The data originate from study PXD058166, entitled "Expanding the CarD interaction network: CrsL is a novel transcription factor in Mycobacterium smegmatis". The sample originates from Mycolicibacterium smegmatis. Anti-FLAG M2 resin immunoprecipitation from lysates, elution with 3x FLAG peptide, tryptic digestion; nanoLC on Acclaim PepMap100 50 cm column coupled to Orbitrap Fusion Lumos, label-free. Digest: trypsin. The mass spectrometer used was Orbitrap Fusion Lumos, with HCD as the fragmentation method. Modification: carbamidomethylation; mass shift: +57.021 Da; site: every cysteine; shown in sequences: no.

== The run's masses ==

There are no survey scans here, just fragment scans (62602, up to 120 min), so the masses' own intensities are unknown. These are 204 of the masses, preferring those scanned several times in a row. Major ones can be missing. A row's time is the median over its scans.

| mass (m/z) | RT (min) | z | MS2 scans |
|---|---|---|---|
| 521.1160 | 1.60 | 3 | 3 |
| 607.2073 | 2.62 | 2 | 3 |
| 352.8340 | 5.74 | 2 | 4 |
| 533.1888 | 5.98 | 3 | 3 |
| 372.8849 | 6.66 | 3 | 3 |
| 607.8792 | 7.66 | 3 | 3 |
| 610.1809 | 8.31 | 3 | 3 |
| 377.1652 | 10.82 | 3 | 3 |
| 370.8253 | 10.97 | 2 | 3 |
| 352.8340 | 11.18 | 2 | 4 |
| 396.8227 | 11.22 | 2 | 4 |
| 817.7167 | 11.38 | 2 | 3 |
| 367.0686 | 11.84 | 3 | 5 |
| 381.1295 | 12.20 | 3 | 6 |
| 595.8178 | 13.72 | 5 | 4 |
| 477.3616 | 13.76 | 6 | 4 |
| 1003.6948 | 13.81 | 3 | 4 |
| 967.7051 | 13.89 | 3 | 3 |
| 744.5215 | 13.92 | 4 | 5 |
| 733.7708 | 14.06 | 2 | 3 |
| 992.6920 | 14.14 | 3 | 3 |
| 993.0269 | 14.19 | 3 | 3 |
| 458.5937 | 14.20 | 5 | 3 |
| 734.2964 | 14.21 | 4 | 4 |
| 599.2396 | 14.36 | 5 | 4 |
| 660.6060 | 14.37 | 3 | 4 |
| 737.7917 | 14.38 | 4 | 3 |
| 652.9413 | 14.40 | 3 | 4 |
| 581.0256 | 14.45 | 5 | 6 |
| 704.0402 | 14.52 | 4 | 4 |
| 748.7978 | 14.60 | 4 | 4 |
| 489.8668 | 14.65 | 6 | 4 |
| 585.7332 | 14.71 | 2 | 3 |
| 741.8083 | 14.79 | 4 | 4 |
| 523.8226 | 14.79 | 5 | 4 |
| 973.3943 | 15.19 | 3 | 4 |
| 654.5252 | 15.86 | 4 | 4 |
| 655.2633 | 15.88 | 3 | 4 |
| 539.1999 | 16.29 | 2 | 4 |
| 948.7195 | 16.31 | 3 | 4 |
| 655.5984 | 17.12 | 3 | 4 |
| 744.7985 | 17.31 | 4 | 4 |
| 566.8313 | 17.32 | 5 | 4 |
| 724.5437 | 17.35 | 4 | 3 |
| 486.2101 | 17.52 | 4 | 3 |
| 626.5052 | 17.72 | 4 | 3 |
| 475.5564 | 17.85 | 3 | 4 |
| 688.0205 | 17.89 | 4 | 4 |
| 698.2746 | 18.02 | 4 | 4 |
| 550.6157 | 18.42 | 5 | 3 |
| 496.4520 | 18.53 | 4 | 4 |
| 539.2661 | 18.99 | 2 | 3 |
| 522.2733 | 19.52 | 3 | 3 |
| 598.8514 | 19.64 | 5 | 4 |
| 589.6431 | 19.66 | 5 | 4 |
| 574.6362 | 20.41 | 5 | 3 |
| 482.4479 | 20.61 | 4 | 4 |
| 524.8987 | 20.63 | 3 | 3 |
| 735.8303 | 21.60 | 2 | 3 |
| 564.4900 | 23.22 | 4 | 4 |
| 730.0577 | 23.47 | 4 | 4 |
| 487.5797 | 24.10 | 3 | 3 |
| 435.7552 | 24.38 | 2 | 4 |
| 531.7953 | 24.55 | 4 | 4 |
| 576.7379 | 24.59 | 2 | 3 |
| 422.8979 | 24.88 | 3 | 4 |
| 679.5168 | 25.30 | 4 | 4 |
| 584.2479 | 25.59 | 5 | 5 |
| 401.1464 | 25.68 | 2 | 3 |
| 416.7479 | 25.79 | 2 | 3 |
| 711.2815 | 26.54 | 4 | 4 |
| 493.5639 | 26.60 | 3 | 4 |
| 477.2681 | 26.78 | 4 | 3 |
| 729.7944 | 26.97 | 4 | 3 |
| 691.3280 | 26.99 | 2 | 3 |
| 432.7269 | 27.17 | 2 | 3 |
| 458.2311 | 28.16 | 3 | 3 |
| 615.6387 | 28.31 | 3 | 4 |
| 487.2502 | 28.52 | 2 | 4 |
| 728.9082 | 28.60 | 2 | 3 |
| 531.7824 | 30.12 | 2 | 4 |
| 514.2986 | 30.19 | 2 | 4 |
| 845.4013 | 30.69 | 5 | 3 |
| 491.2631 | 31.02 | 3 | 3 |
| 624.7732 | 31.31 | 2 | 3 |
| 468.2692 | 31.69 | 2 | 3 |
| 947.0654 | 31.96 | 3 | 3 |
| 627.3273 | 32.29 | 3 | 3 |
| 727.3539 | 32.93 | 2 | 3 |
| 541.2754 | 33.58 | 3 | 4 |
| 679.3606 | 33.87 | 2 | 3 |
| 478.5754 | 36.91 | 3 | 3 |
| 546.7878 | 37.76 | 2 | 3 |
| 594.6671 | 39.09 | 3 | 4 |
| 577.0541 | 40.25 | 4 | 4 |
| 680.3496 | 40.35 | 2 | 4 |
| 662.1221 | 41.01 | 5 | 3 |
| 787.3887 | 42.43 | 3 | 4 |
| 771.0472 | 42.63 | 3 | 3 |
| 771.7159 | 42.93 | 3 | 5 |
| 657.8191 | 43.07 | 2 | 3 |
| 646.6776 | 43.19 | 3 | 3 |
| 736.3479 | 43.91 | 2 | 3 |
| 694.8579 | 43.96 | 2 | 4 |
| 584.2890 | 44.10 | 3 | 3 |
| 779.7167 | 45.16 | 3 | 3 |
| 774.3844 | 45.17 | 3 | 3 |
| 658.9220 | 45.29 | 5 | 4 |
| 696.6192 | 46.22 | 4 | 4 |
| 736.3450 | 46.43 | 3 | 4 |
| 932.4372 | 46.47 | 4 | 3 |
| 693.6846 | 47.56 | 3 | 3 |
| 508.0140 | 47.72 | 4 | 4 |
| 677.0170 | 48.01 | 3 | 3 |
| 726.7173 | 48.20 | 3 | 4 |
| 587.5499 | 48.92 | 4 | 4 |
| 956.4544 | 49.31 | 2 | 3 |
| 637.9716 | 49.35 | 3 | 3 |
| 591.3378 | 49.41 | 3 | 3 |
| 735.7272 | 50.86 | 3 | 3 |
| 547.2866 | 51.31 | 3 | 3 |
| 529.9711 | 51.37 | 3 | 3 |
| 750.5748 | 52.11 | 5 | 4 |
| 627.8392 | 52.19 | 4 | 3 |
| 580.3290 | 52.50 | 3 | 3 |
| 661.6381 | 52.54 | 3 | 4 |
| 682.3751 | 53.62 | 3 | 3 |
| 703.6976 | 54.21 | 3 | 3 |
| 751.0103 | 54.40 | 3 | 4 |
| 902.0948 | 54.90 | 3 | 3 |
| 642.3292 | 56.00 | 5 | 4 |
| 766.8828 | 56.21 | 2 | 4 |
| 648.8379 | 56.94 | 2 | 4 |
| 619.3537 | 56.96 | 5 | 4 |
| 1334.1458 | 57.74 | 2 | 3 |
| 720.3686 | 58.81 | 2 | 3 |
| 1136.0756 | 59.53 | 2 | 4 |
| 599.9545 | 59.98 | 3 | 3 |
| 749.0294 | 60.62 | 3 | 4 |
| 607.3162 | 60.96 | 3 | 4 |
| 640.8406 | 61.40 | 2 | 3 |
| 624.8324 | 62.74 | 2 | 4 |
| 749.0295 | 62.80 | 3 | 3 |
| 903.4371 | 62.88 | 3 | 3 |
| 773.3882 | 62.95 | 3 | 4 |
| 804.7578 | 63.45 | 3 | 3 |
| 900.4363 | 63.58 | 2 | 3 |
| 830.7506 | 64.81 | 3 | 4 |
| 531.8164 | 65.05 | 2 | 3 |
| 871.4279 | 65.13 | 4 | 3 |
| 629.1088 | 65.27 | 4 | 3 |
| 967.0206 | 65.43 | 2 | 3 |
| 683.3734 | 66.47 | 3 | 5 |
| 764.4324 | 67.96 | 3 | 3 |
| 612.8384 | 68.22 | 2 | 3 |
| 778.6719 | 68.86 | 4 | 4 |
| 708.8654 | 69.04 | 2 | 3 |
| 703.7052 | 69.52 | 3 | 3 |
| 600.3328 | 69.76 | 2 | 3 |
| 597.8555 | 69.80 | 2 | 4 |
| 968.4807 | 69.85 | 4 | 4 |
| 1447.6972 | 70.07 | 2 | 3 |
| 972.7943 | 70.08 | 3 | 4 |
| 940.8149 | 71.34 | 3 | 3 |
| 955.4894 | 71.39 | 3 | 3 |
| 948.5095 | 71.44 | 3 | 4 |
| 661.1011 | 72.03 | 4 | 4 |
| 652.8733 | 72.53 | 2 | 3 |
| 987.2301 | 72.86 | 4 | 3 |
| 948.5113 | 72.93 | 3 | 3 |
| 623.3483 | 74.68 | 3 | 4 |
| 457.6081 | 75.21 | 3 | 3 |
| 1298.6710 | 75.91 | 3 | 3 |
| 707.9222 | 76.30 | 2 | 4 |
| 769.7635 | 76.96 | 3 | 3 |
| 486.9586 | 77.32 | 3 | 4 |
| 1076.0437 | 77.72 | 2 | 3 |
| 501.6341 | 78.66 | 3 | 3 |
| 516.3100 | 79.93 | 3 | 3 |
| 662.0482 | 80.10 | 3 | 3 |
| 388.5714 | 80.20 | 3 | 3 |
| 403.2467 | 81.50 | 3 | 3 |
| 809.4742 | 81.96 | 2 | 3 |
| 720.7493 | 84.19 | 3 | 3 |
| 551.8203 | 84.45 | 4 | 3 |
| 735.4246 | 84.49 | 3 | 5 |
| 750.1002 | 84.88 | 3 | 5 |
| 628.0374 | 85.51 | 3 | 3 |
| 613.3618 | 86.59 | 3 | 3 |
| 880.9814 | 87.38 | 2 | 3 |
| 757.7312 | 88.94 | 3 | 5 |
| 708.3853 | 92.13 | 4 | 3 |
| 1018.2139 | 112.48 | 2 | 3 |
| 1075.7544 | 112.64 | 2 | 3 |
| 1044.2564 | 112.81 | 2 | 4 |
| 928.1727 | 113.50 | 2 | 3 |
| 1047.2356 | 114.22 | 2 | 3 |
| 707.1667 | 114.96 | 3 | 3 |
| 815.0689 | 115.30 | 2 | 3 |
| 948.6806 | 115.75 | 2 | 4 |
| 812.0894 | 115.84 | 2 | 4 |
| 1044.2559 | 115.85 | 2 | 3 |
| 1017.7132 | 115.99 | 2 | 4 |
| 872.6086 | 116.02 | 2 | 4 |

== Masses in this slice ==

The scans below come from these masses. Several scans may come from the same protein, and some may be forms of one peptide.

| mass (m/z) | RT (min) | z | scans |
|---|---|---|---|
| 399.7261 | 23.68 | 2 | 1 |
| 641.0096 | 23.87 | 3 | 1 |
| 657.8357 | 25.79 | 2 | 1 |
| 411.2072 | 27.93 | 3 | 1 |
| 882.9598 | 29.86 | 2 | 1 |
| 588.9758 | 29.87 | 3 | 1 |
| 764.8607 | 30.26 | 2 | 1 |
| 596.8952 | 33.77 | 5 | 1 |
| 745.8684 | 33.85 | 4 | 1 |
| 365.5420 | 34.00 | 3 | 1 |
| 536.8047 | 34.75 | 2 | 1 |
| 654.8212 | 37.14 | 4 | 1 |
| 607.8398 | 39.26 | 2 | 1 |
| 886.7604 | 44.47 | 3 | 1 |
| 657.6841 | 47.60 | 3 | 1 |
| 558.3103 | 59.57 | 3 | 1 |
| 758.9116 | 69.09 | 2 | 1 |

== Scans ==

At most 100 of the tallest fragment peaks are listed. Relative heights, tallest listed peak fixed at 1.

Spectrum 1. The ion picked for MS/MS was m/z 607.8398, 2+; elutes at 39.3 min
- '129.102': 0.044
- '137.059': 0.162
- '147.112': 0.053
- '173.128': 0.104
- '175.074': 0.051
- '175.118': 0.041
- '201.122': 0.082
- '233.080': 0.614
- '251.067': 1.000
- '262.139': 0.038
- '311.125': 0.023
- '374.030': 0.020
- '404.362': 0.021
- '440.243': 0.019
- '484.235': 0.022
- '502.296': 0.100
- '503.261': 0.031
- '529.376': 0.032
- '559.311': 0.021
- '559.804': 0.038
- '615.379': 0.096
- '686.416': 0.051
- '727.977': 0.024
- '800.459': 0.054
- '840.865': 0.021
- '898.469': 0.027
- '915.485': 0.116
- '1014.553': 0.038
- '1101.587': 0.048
Identified fragments:
| m/z | ion |
|---|---|
| 147.112 | y1 |
| 502.296 | y5 |
| 615.379 | y6 |
| 686.416 | y7 |
| 800.459 | y8 |
| 915.485 | y9 |
| 1014.553 | y10 |
| 1101.587 | y11 |
| 201.122 | b2 |
| 129.102 | y1-H2O |
| 173.128 | a2 |
First choice: LSVDNAIANAVK (99%)
Source protein: histidine kinase (MSMEG_5663, A0R408)

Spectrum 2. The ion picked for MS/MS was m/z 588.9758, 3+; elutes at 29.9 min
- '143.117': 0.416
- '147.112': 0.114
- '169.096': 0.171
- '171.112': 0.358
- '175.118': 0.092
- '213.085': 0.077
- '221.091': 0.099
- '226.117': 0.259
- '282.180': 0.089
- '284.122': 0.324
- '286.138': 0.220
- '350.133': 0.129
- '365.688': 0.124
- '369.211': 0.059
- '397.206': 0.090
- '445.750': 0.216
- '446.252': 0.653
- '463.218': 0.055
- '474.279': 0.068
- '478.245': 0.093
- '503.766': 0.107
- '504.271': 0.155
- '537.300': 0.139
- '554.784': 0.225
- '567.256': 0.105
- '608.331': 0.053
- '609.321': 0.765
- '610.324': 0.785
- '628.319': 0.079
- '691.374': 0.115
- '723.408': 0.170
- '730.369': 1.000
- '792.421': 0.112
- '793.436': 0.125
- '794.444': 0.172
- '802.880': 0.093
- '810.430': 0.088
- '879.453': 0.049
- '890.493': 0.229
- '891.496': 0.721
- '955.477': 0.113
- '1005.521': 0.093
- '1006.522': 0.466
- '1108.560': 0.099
Identified fragments:
| m/z | ion |
|---|---|
| 175.118 | y1 |
| 504.271 | y4 |
| 730.369 | y6 |
| 365.688 | y6 2+ |
| 955.477 | y8 |
| 478.245 | y8 2+ |
| 537.300 | b6 |
| 608.331 | b7 |
| 810.430 | b9 |
| 691.374 | b8-H2O |
| 792.421 | b9-H2O |
| 282.180 | PAI internal |
First choice: SPAPAIATTPQPETEVR (90%)
Source protein: Cytosine/purine/uracil/thiamine/allantoin permease family protein (MSMEG_1683, A0QT21)

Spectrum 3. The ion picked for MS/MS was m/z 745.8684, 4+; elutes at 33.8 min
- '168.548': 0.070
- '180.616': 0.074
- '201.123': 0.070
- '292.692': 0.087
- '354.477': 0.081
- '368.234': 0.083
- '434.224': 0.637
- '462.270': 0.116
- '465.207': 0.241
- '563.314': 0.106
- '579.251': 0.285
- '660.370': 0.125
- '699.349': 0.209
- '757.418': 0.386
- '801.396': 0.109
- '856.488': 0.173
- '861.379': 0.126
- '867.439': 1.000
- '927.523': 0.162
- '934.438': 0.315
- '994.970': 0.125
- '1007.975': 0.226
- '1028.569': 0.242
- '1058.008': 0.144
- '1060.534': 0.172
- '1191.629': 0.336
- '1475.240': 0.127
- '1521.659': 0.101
Identified fragments:
| m/z | ion |
|---|---|
| 699.349 | y6 |
| 867.439 | y8 |
| 434.224 | y8 2+ |
| 1060.534 | y19 2+ |
| 801.396 | y22 3+ |
| 465.207 | b4 |
| 579.251 | b5 |
| 861.379 | b8 |
| 934.438 | b17 2+ |
| 1007.975 | b18 2+ |
First choice: [Acetyl]-ADVHNPNAPMLEQHTIGFVPASDRHGK (90%)
Source protein: Cytosine/purine/uracil/thiamine/allantoin permease family protein (MSMEG_1683, A0QT21)
Another precursor seems to contribute: GLKYTAVGPVDITR/2 at m/z 745.42, with b4 462.270, b5 563.314, y7 757.418, y8 856.488, y9 927.523, y10 1028.569, y11 1191.629

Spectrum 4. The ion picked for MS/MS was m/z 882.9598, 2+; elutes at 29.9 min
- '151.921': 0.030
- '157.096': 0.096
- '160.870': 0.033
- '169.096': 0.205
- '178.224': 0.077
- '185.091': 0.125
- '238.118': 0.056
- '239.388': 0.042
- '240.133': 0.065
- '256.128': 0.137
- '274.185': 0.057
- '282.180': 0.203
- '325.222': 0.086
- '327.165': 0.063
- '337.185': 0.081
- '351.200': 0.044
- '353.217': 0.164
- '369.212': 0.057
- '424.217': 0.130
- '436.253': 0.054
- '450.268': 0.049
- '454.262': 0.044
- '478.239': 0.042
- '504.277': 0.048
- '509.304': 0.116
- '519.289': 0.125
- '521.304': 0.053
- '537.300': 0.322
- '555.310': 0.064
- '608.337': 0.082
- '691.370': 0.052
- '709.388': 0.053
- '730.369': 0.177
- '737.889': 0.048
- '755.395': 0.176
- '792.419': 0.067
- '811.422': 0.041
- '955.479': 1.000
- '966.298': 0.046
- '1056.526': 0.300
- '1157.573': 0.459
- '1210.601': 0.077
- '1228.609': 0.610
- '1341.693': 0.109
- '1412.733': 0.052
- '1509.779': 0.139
Same neutral mass as scan 2, in a different charge state and at about the same time. Recurring here: that scan's b6, b7, y4, y6, y8 and y8 2+.
Identified fragments:
| m/z | ion |
|---|---|
| 274.185 | y2 |
| 504.277 | y4 |
| 730.369 | y6 |
| 955.479 | y8 |
| 478.239 | y8 2+ |
| 1056.526 | y9 |
| 1157.573 | y10 |
| 1228.609 | y11 |
| 1341.693 | y12 |
| 1412.733 | y13 |
| 1509.779 | y14 |
| 755.395 | y14 2+ |
| 185.091 | b2 |
| 256.128 | b3 |
| 424.217 | b5 |
| 537.300 | b6 |
| 608.337 | b7 |
| 709.388 | b8 |
| 1210.601 | y11-H2O |
| 238.118 | b3-H2O |
| 519.289 | b6-H2O |
| 691.370 | b8-H2O |
| 792.419 | b9-H2O |
| 157.096 | a2 |
| 509.304 | a6 |
| 169.096 | PA internal |
| 240.133 | APA internal |
| 282.180 | PAI internal |
| 327.165 | TPQ internal |
| 337.185 | PAPA internal |
| 353.217 | APAI internal |
| 450.268 | PAPAI internal |
| 454.262 | PAIAT internal |
| 521.304 | PAPAIA internal |
| 555.310 | PAIATT internal |
First choice: SPAPAIATTPQPETEVR (99%)
Source protein: Cytosine/purine/uracil/thiamine/allantoin permease family protein (MSMEG_1683, A0QT21)

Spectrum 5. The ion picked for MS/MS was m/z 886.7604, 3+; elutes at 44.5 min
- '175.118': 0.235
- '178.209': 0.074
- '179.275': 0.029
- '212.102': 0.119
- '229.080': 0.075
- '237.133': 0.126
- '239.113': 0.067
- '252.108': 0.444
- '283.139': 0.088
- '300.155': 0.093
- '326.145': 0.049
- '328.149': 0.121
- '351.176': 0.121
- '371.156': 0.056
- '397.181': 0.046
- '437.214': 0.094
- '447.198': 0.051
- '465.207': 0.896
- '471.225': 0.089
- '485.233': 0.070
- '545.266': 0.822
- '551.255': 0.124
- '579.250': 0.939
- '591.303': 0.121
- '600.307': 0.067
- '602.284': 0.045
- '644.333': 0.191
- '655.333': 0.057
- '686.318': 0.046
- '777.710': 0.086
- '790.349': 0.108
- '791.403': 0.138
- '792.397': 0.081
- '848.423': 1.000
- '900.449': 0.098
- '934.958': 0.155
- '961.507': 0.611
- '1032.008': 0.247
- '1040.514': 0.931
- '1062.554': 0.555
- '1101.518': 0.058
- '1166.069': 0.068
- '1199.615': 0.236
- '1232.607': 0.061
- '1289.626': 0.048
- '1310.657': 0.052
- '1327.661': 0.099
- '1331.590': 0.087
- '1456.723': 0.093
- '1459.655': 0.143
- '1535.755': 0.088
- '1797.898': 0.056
Relative to scan 3, the neutral mass is about 322.19 Da lighter. Recurring here: that scan's b4 and b5. Shifted by that mass: that scan's y8 to 545.266 (y5 here).
Identified fragments:
| m/z | ion |
|---|---|
| 175.118 | y1 |
| 545.266 | y5 |
| 644.333 | y6 |
| 791.403 | y7 |
| 848.423 | y8 |
| 961.507 | y9 |
| 1062.554 | y10 |
| 1199.615 | y11 |
| 600.307 | y11 2+ |
| 1327.661 | y12 |
| 1456.723 | y13 |
| 1797.898 | y16 |
| 934.958 | y17 2+ |
| 1040.514 | y19 2+ |
| 1166.069 | y21 2+ |
| 777.710 | y21 3+ |
| 229.080 | b2 |
| 328.149 | b3 |
| 465.207 | b4 |
| 579.250 | b5 |
| 790.349 | b7 |
| 1331.590 | b12 |
| 1459.655 | b13 |
| 591.303 | y11-H2O 2+ |
| 1310.657 | y12-NH3 |
| 655.333 | y12-H2O 2+ |
| 1032.008 | y19-NH3 2+ |
| 447.198 | b4-H2O |
| 300.155 | a3 |
| 437.214 | a4 |
| 551.255 | a5 |
| 212.102 | NP internal |
| 237.133 | VH internal |
| 239.113 | HT internal |
| 252.108 | HN internal |
| 283.139 | PNA internal |
| 326.145 | NPN internal |
| 351.176 | VHN internal |
| 371.156 | PASD internal |
| 397.181 | NPNA internal |
| 471.225 | PMLE internal |
First choice: [Acetyl]-ADVHNPNAPMLEQHTIGFVPASDR (99%)
Source protein: Cytosine/purine/uracil/thiamine/allantoin permease family protein (MSMEG_1683, A0QT21)

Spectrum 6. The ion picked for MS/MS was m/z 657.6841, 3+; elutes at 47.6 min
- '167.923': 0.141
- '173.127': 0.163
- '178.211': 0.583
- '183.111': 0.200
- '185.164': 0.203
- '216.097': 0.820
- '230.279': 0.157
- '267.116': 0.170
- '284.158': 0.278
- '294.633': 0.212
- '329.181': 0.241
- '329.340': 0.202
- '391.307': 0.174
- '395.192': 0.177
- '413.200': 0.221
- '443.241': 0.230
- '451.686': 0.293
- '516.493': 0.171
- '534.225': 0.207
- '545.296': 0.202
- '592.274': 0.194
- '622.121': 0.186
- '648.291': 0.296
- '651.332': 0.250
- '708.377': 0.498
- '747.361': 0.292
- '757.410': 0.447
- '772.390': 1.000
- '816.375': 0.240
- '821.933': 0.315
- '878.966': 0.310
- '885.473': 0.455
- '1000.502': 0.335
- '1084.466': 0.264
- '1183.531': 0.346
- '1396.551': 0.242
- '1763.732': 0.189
Identified fragments:
| m/z | ion |
|---|---|
| 772.390 | y6 |
| 885.473 | y7 |
| 443.241 | y7 2+ |
| 1000.502 | y8 |
| 651.332 | y11 2+ |
| 821.933 | y14 2+ |
| 216.097 | b2 |
| 329.181 | b3 |
| 757.410 | b7 |
First choice: TNLEVLSTLDLPDEQRK (90%)
Source protein: histidine kinase (MSMEG_5663, A0R408)

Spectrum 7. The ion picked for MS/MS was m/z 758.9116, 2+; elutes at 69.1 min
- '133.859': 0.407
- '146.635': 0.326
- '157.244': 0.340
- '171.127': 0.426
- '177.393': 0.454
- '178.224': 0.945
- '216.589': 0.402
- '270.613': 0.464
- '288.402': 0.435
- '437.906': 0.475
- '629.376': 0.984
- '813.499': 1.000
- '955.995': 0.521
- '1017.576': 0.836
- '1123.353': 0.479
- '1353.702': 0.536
Identified fragments:
| m/z | ion |
|---|---|
| 629.376 | y5 |
| 813.499 | y7 |
| 1017.576 | y9 |
First choice: LDEAAGFAIPFLPR (60%)
Source protein: histidine kinase (MSMEG_5663, A0R408), if the peptide is right

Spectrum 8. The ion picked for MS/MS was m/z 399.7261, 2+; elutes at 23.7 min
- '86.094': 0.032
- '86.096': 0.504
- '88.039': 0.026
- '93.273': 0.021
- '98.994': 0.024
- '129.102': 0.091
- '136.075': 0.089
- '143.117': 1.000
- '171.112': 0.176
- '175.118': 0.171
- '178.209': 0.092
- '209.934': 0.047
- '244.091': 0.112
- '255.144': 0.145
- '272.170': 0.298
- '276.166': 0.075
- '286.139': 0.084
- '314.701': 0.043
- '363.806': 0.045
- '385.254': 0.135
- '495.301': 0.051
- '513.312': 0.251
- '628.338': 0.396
Identified fragments:
| m/z | ion |
|---|---|
| 175.118 | y1 |
| 272.170 | y2 |
| 385.254 | y3 |
| 513.312 | y4 |
| 628.338 | y5 |
| 171.112 | b2 |
| 286.139 | b3 |
| 255.144 | y2-NH3 |
| 495.301 | y4-H2O |
| 143.117 | a2 |
| 244.091 | DQ internal |
| 86.096 | imm L/I |
| 88.039 | imm D |
First choice: GLDQIPR (90%)
Source protein: histidine kinase (MSMEG_5663, A0R408)

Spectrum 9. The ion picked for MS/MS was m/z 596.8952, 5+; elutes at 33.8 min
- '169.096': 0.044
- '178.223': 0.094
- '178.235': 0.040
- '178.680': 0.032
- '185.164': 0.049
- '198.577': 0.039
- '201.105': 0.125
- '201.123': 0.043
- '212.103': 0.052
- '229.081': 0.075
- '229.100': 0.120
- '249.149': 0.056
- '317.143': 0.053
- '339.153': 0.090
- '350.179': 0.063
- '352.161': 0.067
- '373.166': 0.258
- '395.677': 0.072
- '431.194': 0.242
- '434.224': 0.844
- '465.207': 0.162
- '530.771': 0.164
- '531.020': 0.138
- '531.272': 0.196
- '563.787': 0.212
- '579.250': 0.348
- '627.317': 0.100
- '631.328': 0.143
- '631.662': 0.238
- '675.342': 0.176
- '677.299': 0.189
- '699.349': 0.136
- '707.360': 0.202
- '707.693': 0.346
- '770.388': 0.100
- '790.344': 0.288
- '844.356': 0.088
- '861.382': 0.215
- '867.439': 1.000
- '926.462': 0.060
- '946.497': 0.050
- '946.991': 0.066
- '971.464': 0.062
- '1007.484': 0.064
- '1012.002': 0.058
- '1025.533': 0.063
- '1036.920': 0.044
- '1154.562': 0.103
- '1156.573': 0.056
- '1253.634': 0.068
Same neutral mass as scan 3, at another charge and at about the same time. Shared peaks include that scan's b4, b5, b8, y6, y8 and y8 2+.
Identified fragments:
| m/z | ion |
|---|---|
| 249.149 | y4 2+ |
| 699.349 | y6 |
| 350.179 | y6 2+ |
| 770.388 | y7 |
| 867.439 | y8 |
| 434.224 | y8 2+ |
| 946.497 | y17 2+ |
| 631.328 | y17 3+ |
| 1012.002 | y18 2+ |
| 707.360 | y19 3+ |
| 229.081 | b2 |
| 465.207 | b4 |
| 579.250 | b5 |
| 790.344 | b7 |
| 395.677 | b7 2+ |
| 861.382 | b8 |
| 431.194 | b8 2+ |
| 844.356 | b8-NH3 |
| 169.096 | AP internal |
| 201.105 | PM-CO internal |
| 212.103 | NP internal |
| 229.100 | PM internal |
| 352.161 | DVH internal |
| 631.662 | y17 3+ M+1 |
| 707.693 | y19 3+ M+1 |
| 946.991 | y17 2+ M+1 |
First choice: [Acetyl]-ADVHNPNAPMLEQHTIGFVPASDRHGK (90%)
Source protein: Cytosine/purine/uracil/thiamine/allantoin permease family protein (MSMEG_1683, A0QT21)

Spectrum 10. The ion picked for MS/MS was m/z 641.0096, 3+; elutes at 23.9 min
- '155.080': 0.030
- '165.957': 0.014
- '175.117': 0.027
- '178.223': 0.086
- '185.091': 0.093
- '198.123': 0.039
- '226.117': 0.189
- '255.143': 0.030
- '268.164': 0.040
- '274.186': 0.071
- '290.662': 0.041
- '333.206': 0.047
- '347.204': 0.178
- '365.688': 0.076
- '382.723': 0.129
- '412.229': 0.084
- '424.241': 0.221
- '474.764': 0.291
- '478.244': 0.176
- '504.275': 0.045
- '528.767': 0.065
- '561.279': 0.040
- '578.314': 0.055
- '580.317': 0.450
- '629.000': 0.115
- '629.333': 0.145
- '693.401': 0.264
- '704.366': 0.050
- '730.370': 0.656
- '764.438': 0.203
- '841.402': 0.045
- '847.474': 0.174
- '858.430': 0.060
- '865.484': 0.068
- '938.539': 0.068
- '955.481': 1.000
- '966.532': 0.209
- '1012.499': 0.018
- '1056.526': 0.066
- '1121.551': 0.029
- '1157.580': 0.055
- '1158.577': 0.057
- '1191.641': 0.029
Against scan 2, the neutral mass is about 156.10 Da heavier. The peaks in common include that scan's y1, y4, y6, y6 2+, y8 and y8 2+. Moved by the same mass: that scan's b6 to 693.401 (b7 here), b7 to 764.438 (b8 here), b9 to 966.532 (b10 here).
Identified fragments:
| m/z | ion |
|---|---|
| 175.117 | y1 |
| 274.186 | y2 |
| 504.275 | y4 |
| 730.370 | y6 |
| 365.688 | y6 2+ |
| 858.430 | y7 |
| 955.481 | y8 |
| 478.244 | y8 2+ |
| 1056.526 | y9 |
| 528.767 | y9 2+ |
| 1157.580 | y10 |
| 412.229 | b4 |
| 255.143 | b5 2+ |
| 580.317 | b6 |
| 290.662 | b6 2+ |
| 693.401 | b7 |
| 347.204 | b7 2+ |
| 764.438 | b8 |
| 382.723 | b8 2+ |
| 865.484 | b9 |
| 966.532 | b10 |
| 1191.641 | b12 |
| 841.402 | y7-NH3 |
| 847.474 | b9-H2O |
| 424.241 | b9-H2O 2+ |
| 474.764 | b10-H2O 2+ |
| 938.539 | a10 |
| 185.091 | SP internal |
| 198.123 | PQ-CO internal |
| 226.117 | PQ internal |
| 1158.577 | y10 M+1 |
First choice: RSPAPAIATTPQPETEVR (99%)
Source protein: Cytosine/purine/uracil/thiamine/allantoin permease family protein (MSMEG_1683, A0QT21)

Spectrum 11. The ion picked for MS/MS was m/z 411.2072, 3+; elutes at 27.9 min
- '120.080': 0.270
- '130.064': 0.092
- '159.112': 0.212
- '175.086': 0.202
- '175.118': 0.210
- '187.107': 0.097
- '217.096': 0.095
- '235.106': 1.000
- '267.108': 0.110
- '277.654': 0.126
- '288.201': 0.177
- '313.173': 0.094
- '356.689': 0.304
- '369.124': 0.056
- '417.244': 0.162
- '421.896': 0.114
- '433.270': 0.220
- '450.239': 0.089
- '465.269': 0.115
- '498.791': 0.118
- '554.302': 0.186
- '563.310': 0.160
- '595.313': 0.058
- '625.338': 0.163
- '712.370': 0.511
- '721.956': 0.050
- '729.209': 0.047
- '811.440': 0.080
Identified fragments:
| m/z | ion |
|---|---|
| 175.118 | y1 |
| 288.201 | y2 |
| 417.244 | y3 |
| 554.302 | y4 |
| 277.654 | y4 2+ |
| 625.338 | y5 |
| 313.173 | y5 2+ |
| 712.370 | y6 |
| 356.689 | y6 2+ |
| 811.440 | y7 |
| 235.106 | a2 |
| 159.112 | SV-CO internal |
| 187.107 | SV internal |
| 267.108 | HE internal |
| 120.080 | imm F |
First choice: DFASVSAHELR (99%)
Source protein: histidine kinase (MSMEG_5663, A0R408)

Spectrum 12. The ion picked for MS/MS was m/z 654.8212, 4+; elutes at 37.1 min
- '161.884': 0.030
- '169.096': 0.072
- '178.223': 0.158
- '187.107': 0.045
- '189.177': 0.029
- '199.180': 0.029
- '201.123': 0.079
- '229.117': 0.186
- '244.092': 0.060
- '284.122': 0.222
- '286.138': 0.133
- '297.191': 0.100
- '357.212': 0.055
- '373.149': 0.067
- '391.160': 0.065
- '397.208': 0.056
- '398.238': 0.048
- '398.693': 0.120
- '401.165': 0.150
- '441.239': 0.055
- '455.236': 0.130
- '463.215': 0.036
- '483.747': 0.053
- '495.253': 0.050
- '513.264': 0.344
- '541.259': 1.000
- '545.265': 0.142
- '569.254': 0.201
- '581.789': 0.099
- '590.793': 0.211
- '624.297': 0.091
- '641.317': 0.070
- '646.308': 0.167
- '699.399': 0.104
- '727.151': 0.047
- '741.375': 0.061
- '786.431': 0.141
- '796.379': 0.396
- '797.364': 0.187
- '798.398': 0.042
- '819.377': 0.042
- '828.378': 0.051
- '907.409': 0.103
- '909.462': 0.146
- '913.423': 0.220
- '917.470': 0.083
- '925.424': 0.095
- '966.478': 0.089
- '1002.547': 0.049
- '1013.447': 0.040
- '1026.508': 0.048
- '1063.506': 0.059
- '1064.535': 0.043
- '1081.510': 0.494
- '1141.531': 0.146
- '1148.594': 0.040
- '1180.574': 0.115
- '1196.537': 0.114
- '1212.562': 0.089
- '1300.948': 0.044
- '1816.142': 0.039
Identified fragments:
| m/z | ion |
|---|---|
| 545.265 | y5 |
| 286.138 | b3 |
| 819.377 | b8 |
| 828.378 | b15 2+ |
| 913.423 | b17 2+ |
| 1212.562 | b23-H2O 2+ |
First choice: ADVHNPNAPMLEQHTIGFVPASDR (60%)
Source protein: Cytosine/purine/uracil/thiamine/allantoin permease family protein (MSMEG_1683, A0QT21), if the peptide is right

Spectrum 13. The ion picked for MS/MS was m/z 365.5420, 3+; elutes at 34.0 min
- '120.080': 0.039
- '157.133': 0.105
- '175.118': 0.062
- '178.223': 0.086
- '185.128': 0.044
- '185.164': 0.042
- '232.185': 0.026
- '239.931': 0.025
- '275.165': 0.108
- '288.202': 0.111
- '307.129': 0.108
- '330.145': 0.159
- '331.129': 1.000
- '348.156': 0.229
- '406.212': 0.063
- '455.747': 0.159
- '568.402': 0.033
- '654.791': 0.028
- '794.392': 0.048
Identified fragments:
| m/z | ion |
|---|---|
| 175.118 | y1 |
| 275.165 | y4 2+ |
| 406.212 | y6 2+ |
| 455.747 | y7 2+ |
| 185.128 | b2 |
| 794.392 | y6-NH3 |
| 157.133 | a2 |
| 120.080 | imm F |
First choice: ALVFDRFAR (90%)
Source protein: histidine kinase (MSMEG_5663, A0R408)

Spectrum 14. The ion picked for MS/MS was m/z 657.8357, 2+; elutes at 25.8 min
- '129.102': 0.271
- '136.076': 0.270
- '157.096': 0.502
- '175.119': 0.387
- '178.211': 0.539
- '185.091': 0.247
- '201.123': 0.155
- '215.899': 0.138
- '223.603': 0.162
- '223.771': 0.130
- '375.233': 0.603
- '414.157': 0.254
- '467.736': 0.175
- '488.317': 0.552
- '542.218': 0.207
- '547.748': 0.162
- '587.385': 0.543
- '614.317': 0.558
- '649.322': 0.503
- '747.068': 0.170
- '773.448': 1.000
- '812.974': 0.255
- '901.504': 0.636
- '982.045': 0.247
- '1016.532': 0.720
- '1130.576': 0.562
Identified fragments:
| m/z | ion |
|---|---|
| 175.119 | y1 |
| 375.233 | y3 |
| 488.317 | y4 |
| 587.385 | y5 |
| 773.448 | y7 |
| 901.504 | y8 |
| 1016.532 | y9 |
| 1130.576 | y10 |
| 614.317 | y11 2+ |
| 185.091 | b2 |
| 414.157 | b4 |
| 542.218 | b5 |
| 157.096 | a2 |
| 649.322 | prec-NH3 2+ |
| 201.123 | TV internal |
First choice: SPNDQDAVITVR (99%)
Source protein: histidine kinase (MSMEG_5663, A0R408)

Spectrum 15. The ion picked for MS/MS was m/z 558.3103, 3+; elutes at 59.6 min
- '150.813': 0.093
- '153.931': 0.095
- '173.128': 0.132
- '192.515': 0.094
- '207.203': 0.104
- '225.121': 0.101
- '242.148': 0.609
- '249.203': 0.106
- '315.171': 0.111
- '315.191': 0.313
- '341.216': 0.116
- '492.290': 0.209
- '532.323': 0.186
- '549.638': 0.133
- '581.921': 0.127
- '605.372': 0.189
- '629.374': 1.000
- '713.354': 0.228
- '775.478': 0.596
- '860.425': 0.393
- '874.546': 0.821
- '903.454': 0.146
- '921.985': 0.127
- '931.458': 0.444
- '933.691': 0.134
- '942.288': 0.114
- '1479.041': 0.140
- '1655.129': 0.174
Identified fragments:
| m/z | ion |
|---|---|
| 532.323 | y4 |
| 629.374 | y5 |
| 315.191 | y5 2+ |
| 713.354 | b7 |
| 860.425 | b8 |
| 931.458 | b9 |
First choice: RLDEAAGFAIPFLPR (90%)
Source protein: histidine kinase (MSMEG_5663, A0R408)

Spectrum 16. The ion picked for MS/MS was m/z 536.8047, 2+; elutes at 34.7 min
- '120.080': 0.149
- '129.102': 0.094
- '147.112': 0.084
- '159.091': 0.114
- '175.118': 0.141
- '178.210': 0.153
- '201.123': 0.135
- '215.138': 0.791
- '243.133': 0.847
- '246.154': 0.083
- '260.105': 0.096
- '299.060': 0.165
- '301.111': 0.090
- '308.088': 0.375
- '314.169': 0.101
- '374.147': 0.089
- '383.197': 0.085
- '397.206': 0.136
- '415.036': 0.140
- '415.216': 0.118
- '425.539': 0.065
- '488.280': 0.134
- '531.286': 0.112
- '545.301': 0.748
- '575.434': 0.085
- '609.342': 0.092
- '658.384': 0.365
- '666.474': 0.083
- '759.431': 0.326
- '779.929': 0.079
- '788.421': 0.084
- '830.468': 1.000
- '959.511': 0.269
Identified fragments:
| m/z | ion |
|---|---|
| 175.118 | y1 |
| 488.280 | y4 |
| 545.301 | y5 |
| 658.384 | y6 |
| 759.431 | y7 |
| 830.468 | y8 |
| 959.511 | y9 |
| 243.133 | b2 |
| 314.169 | b3 |
| 415.216 | b4 |
| 397.206 | b4-H2O |
| 215.138 | a2 |
First choice: IEATLGALER (99%)
Source protein: histidine kinase (MSMEG_5663, A0R408)

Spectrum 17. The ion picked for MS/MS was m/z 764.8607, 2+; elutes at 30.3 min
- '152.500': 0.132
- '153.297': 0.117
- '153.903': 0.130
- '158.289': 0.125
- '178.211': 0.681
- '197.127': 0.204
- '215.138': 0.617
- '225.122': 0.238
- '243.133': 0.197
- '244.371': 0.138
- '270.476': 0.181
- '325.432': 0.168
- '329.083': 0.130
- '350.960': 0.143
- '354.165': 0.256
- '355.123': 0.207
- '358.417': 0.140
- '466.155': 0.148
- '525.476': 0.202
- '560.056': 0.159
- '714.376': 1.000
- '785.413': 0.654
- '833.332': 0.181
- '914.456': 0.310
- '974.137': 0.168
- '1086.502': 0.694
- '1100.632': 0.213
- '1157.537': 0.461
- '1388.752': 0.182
Identified fragments:
| m/z | ion |
|---|---|
| 714.376 | y6 |
| 785.413 | y7 |
| 914.456 | y8 |
| 1086.502 | y10 |
| 1157.537 | y11 |
| 243.133 | b2 |
| 225.122 | b2-H2O |
| 354.165 | b3-H2O |
| 215.138 | a2 |
First choice: EIEAGDEAPDVEVR (90%)
Source protein: histidine kinase (MSMEG_5663, A0R408)

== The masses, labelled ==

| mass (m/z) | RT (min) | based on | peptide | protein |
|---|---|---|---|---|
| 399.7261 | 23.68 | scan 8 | GLDQIPR | histidine kinase (A0R408) |
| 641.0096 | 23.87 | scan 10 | RSPAPAIATTPQPETEVR | Cytosine/purine/uracil/thiamine/allantoin permease family protein (A0QT21) |
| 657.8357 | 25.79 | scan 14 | SPNDQDAVITVR | histidine kinase (A0R408) |
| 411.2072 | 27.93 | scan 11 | DFASVSAHELR | histidine kinase (A0R408) |
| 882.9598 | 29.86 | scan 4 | SPAPAIATTPQPETEVR | Cytosine/purine/uracil/thiamine/allantoin permease family protein (A0QT21) |
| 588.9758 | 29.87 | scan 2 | SPAPAIATTPQPETEVR | Cytosine/purine/uracil/thiamine/allantoin permease family protein (A0QT21) |
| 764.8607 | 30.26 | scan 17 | EIEAGDEAPDVEVR | histidine kinase (A0R408) |
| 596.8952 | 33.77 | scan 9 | [Acetyl]-ADVHNPNAPMLEQHTIGFVPASDRHGK | Cytosine/purine/uracil/thiamine/allantoin permease family protein (A0QT21) |
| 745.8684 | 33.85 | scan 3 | [Acetyl]-ADVHNPNAPMLEQHTIGFVPASDRHGK | Cytosine/purine/uracil/thiamine/allantoin permease family protein (A0QT21) |
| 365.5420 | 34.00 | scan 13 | ALVFDRFAR | histidine kinase (A0R408) |
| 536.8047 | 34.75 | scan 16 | IEATLGALER | histidine kinase (A0R408) |
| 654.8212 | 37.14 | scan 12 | ADVHNPNAPMLEQHTIGFVPASDR (uncertain) | Cytosine/purine/uracil/thiamine/allantoin permease family protein (A0QT21), if the peptide is right |
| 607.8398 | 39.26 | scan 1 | LSVDNAIANAVK | histidine kinase (A0R408) |
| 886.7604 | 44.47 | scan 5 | [Acetyl]-ADVHNPNAPMLEQHTIGFVPASDR | Cytosine/purine/uracil/thiamine/allantoin permease family protein (A0QT21) |
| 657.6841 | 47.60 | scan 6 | TNLEVLSTLDLPDEQRK | histidine kinase (A0R408) |
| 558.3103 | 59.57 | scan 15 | RLDEAAGFAIPFLPR | histidine kinase (A0R408) |
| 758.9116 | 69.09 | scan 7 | LDEAAGFAIPFLPR (uncertain) | histidine kinase (A0R408), if the peptide is right |

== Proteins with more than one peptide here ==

- Scans 1, 6, 8, 11, 13, 14, 15, 16 and 17: 9 peptides of histidine kinase (MSMEG_5663, A0R408). These scans cover residues 52-85, 185-198, 233-243, 251-267, 280-289, 345-356 and 391-399 of its 446 residues. Scan 7 may belong here too.
- Scans 2, 3, 4, 5, 9 and 10: 4 peptides of Cytosine/purine/uracil/thiamine/allantoin permease family protein (MSMEG_1683, A0QT21). These scans cover residues 2-28 and 454-471 of its 483 residues. Scan 12 may belong here too.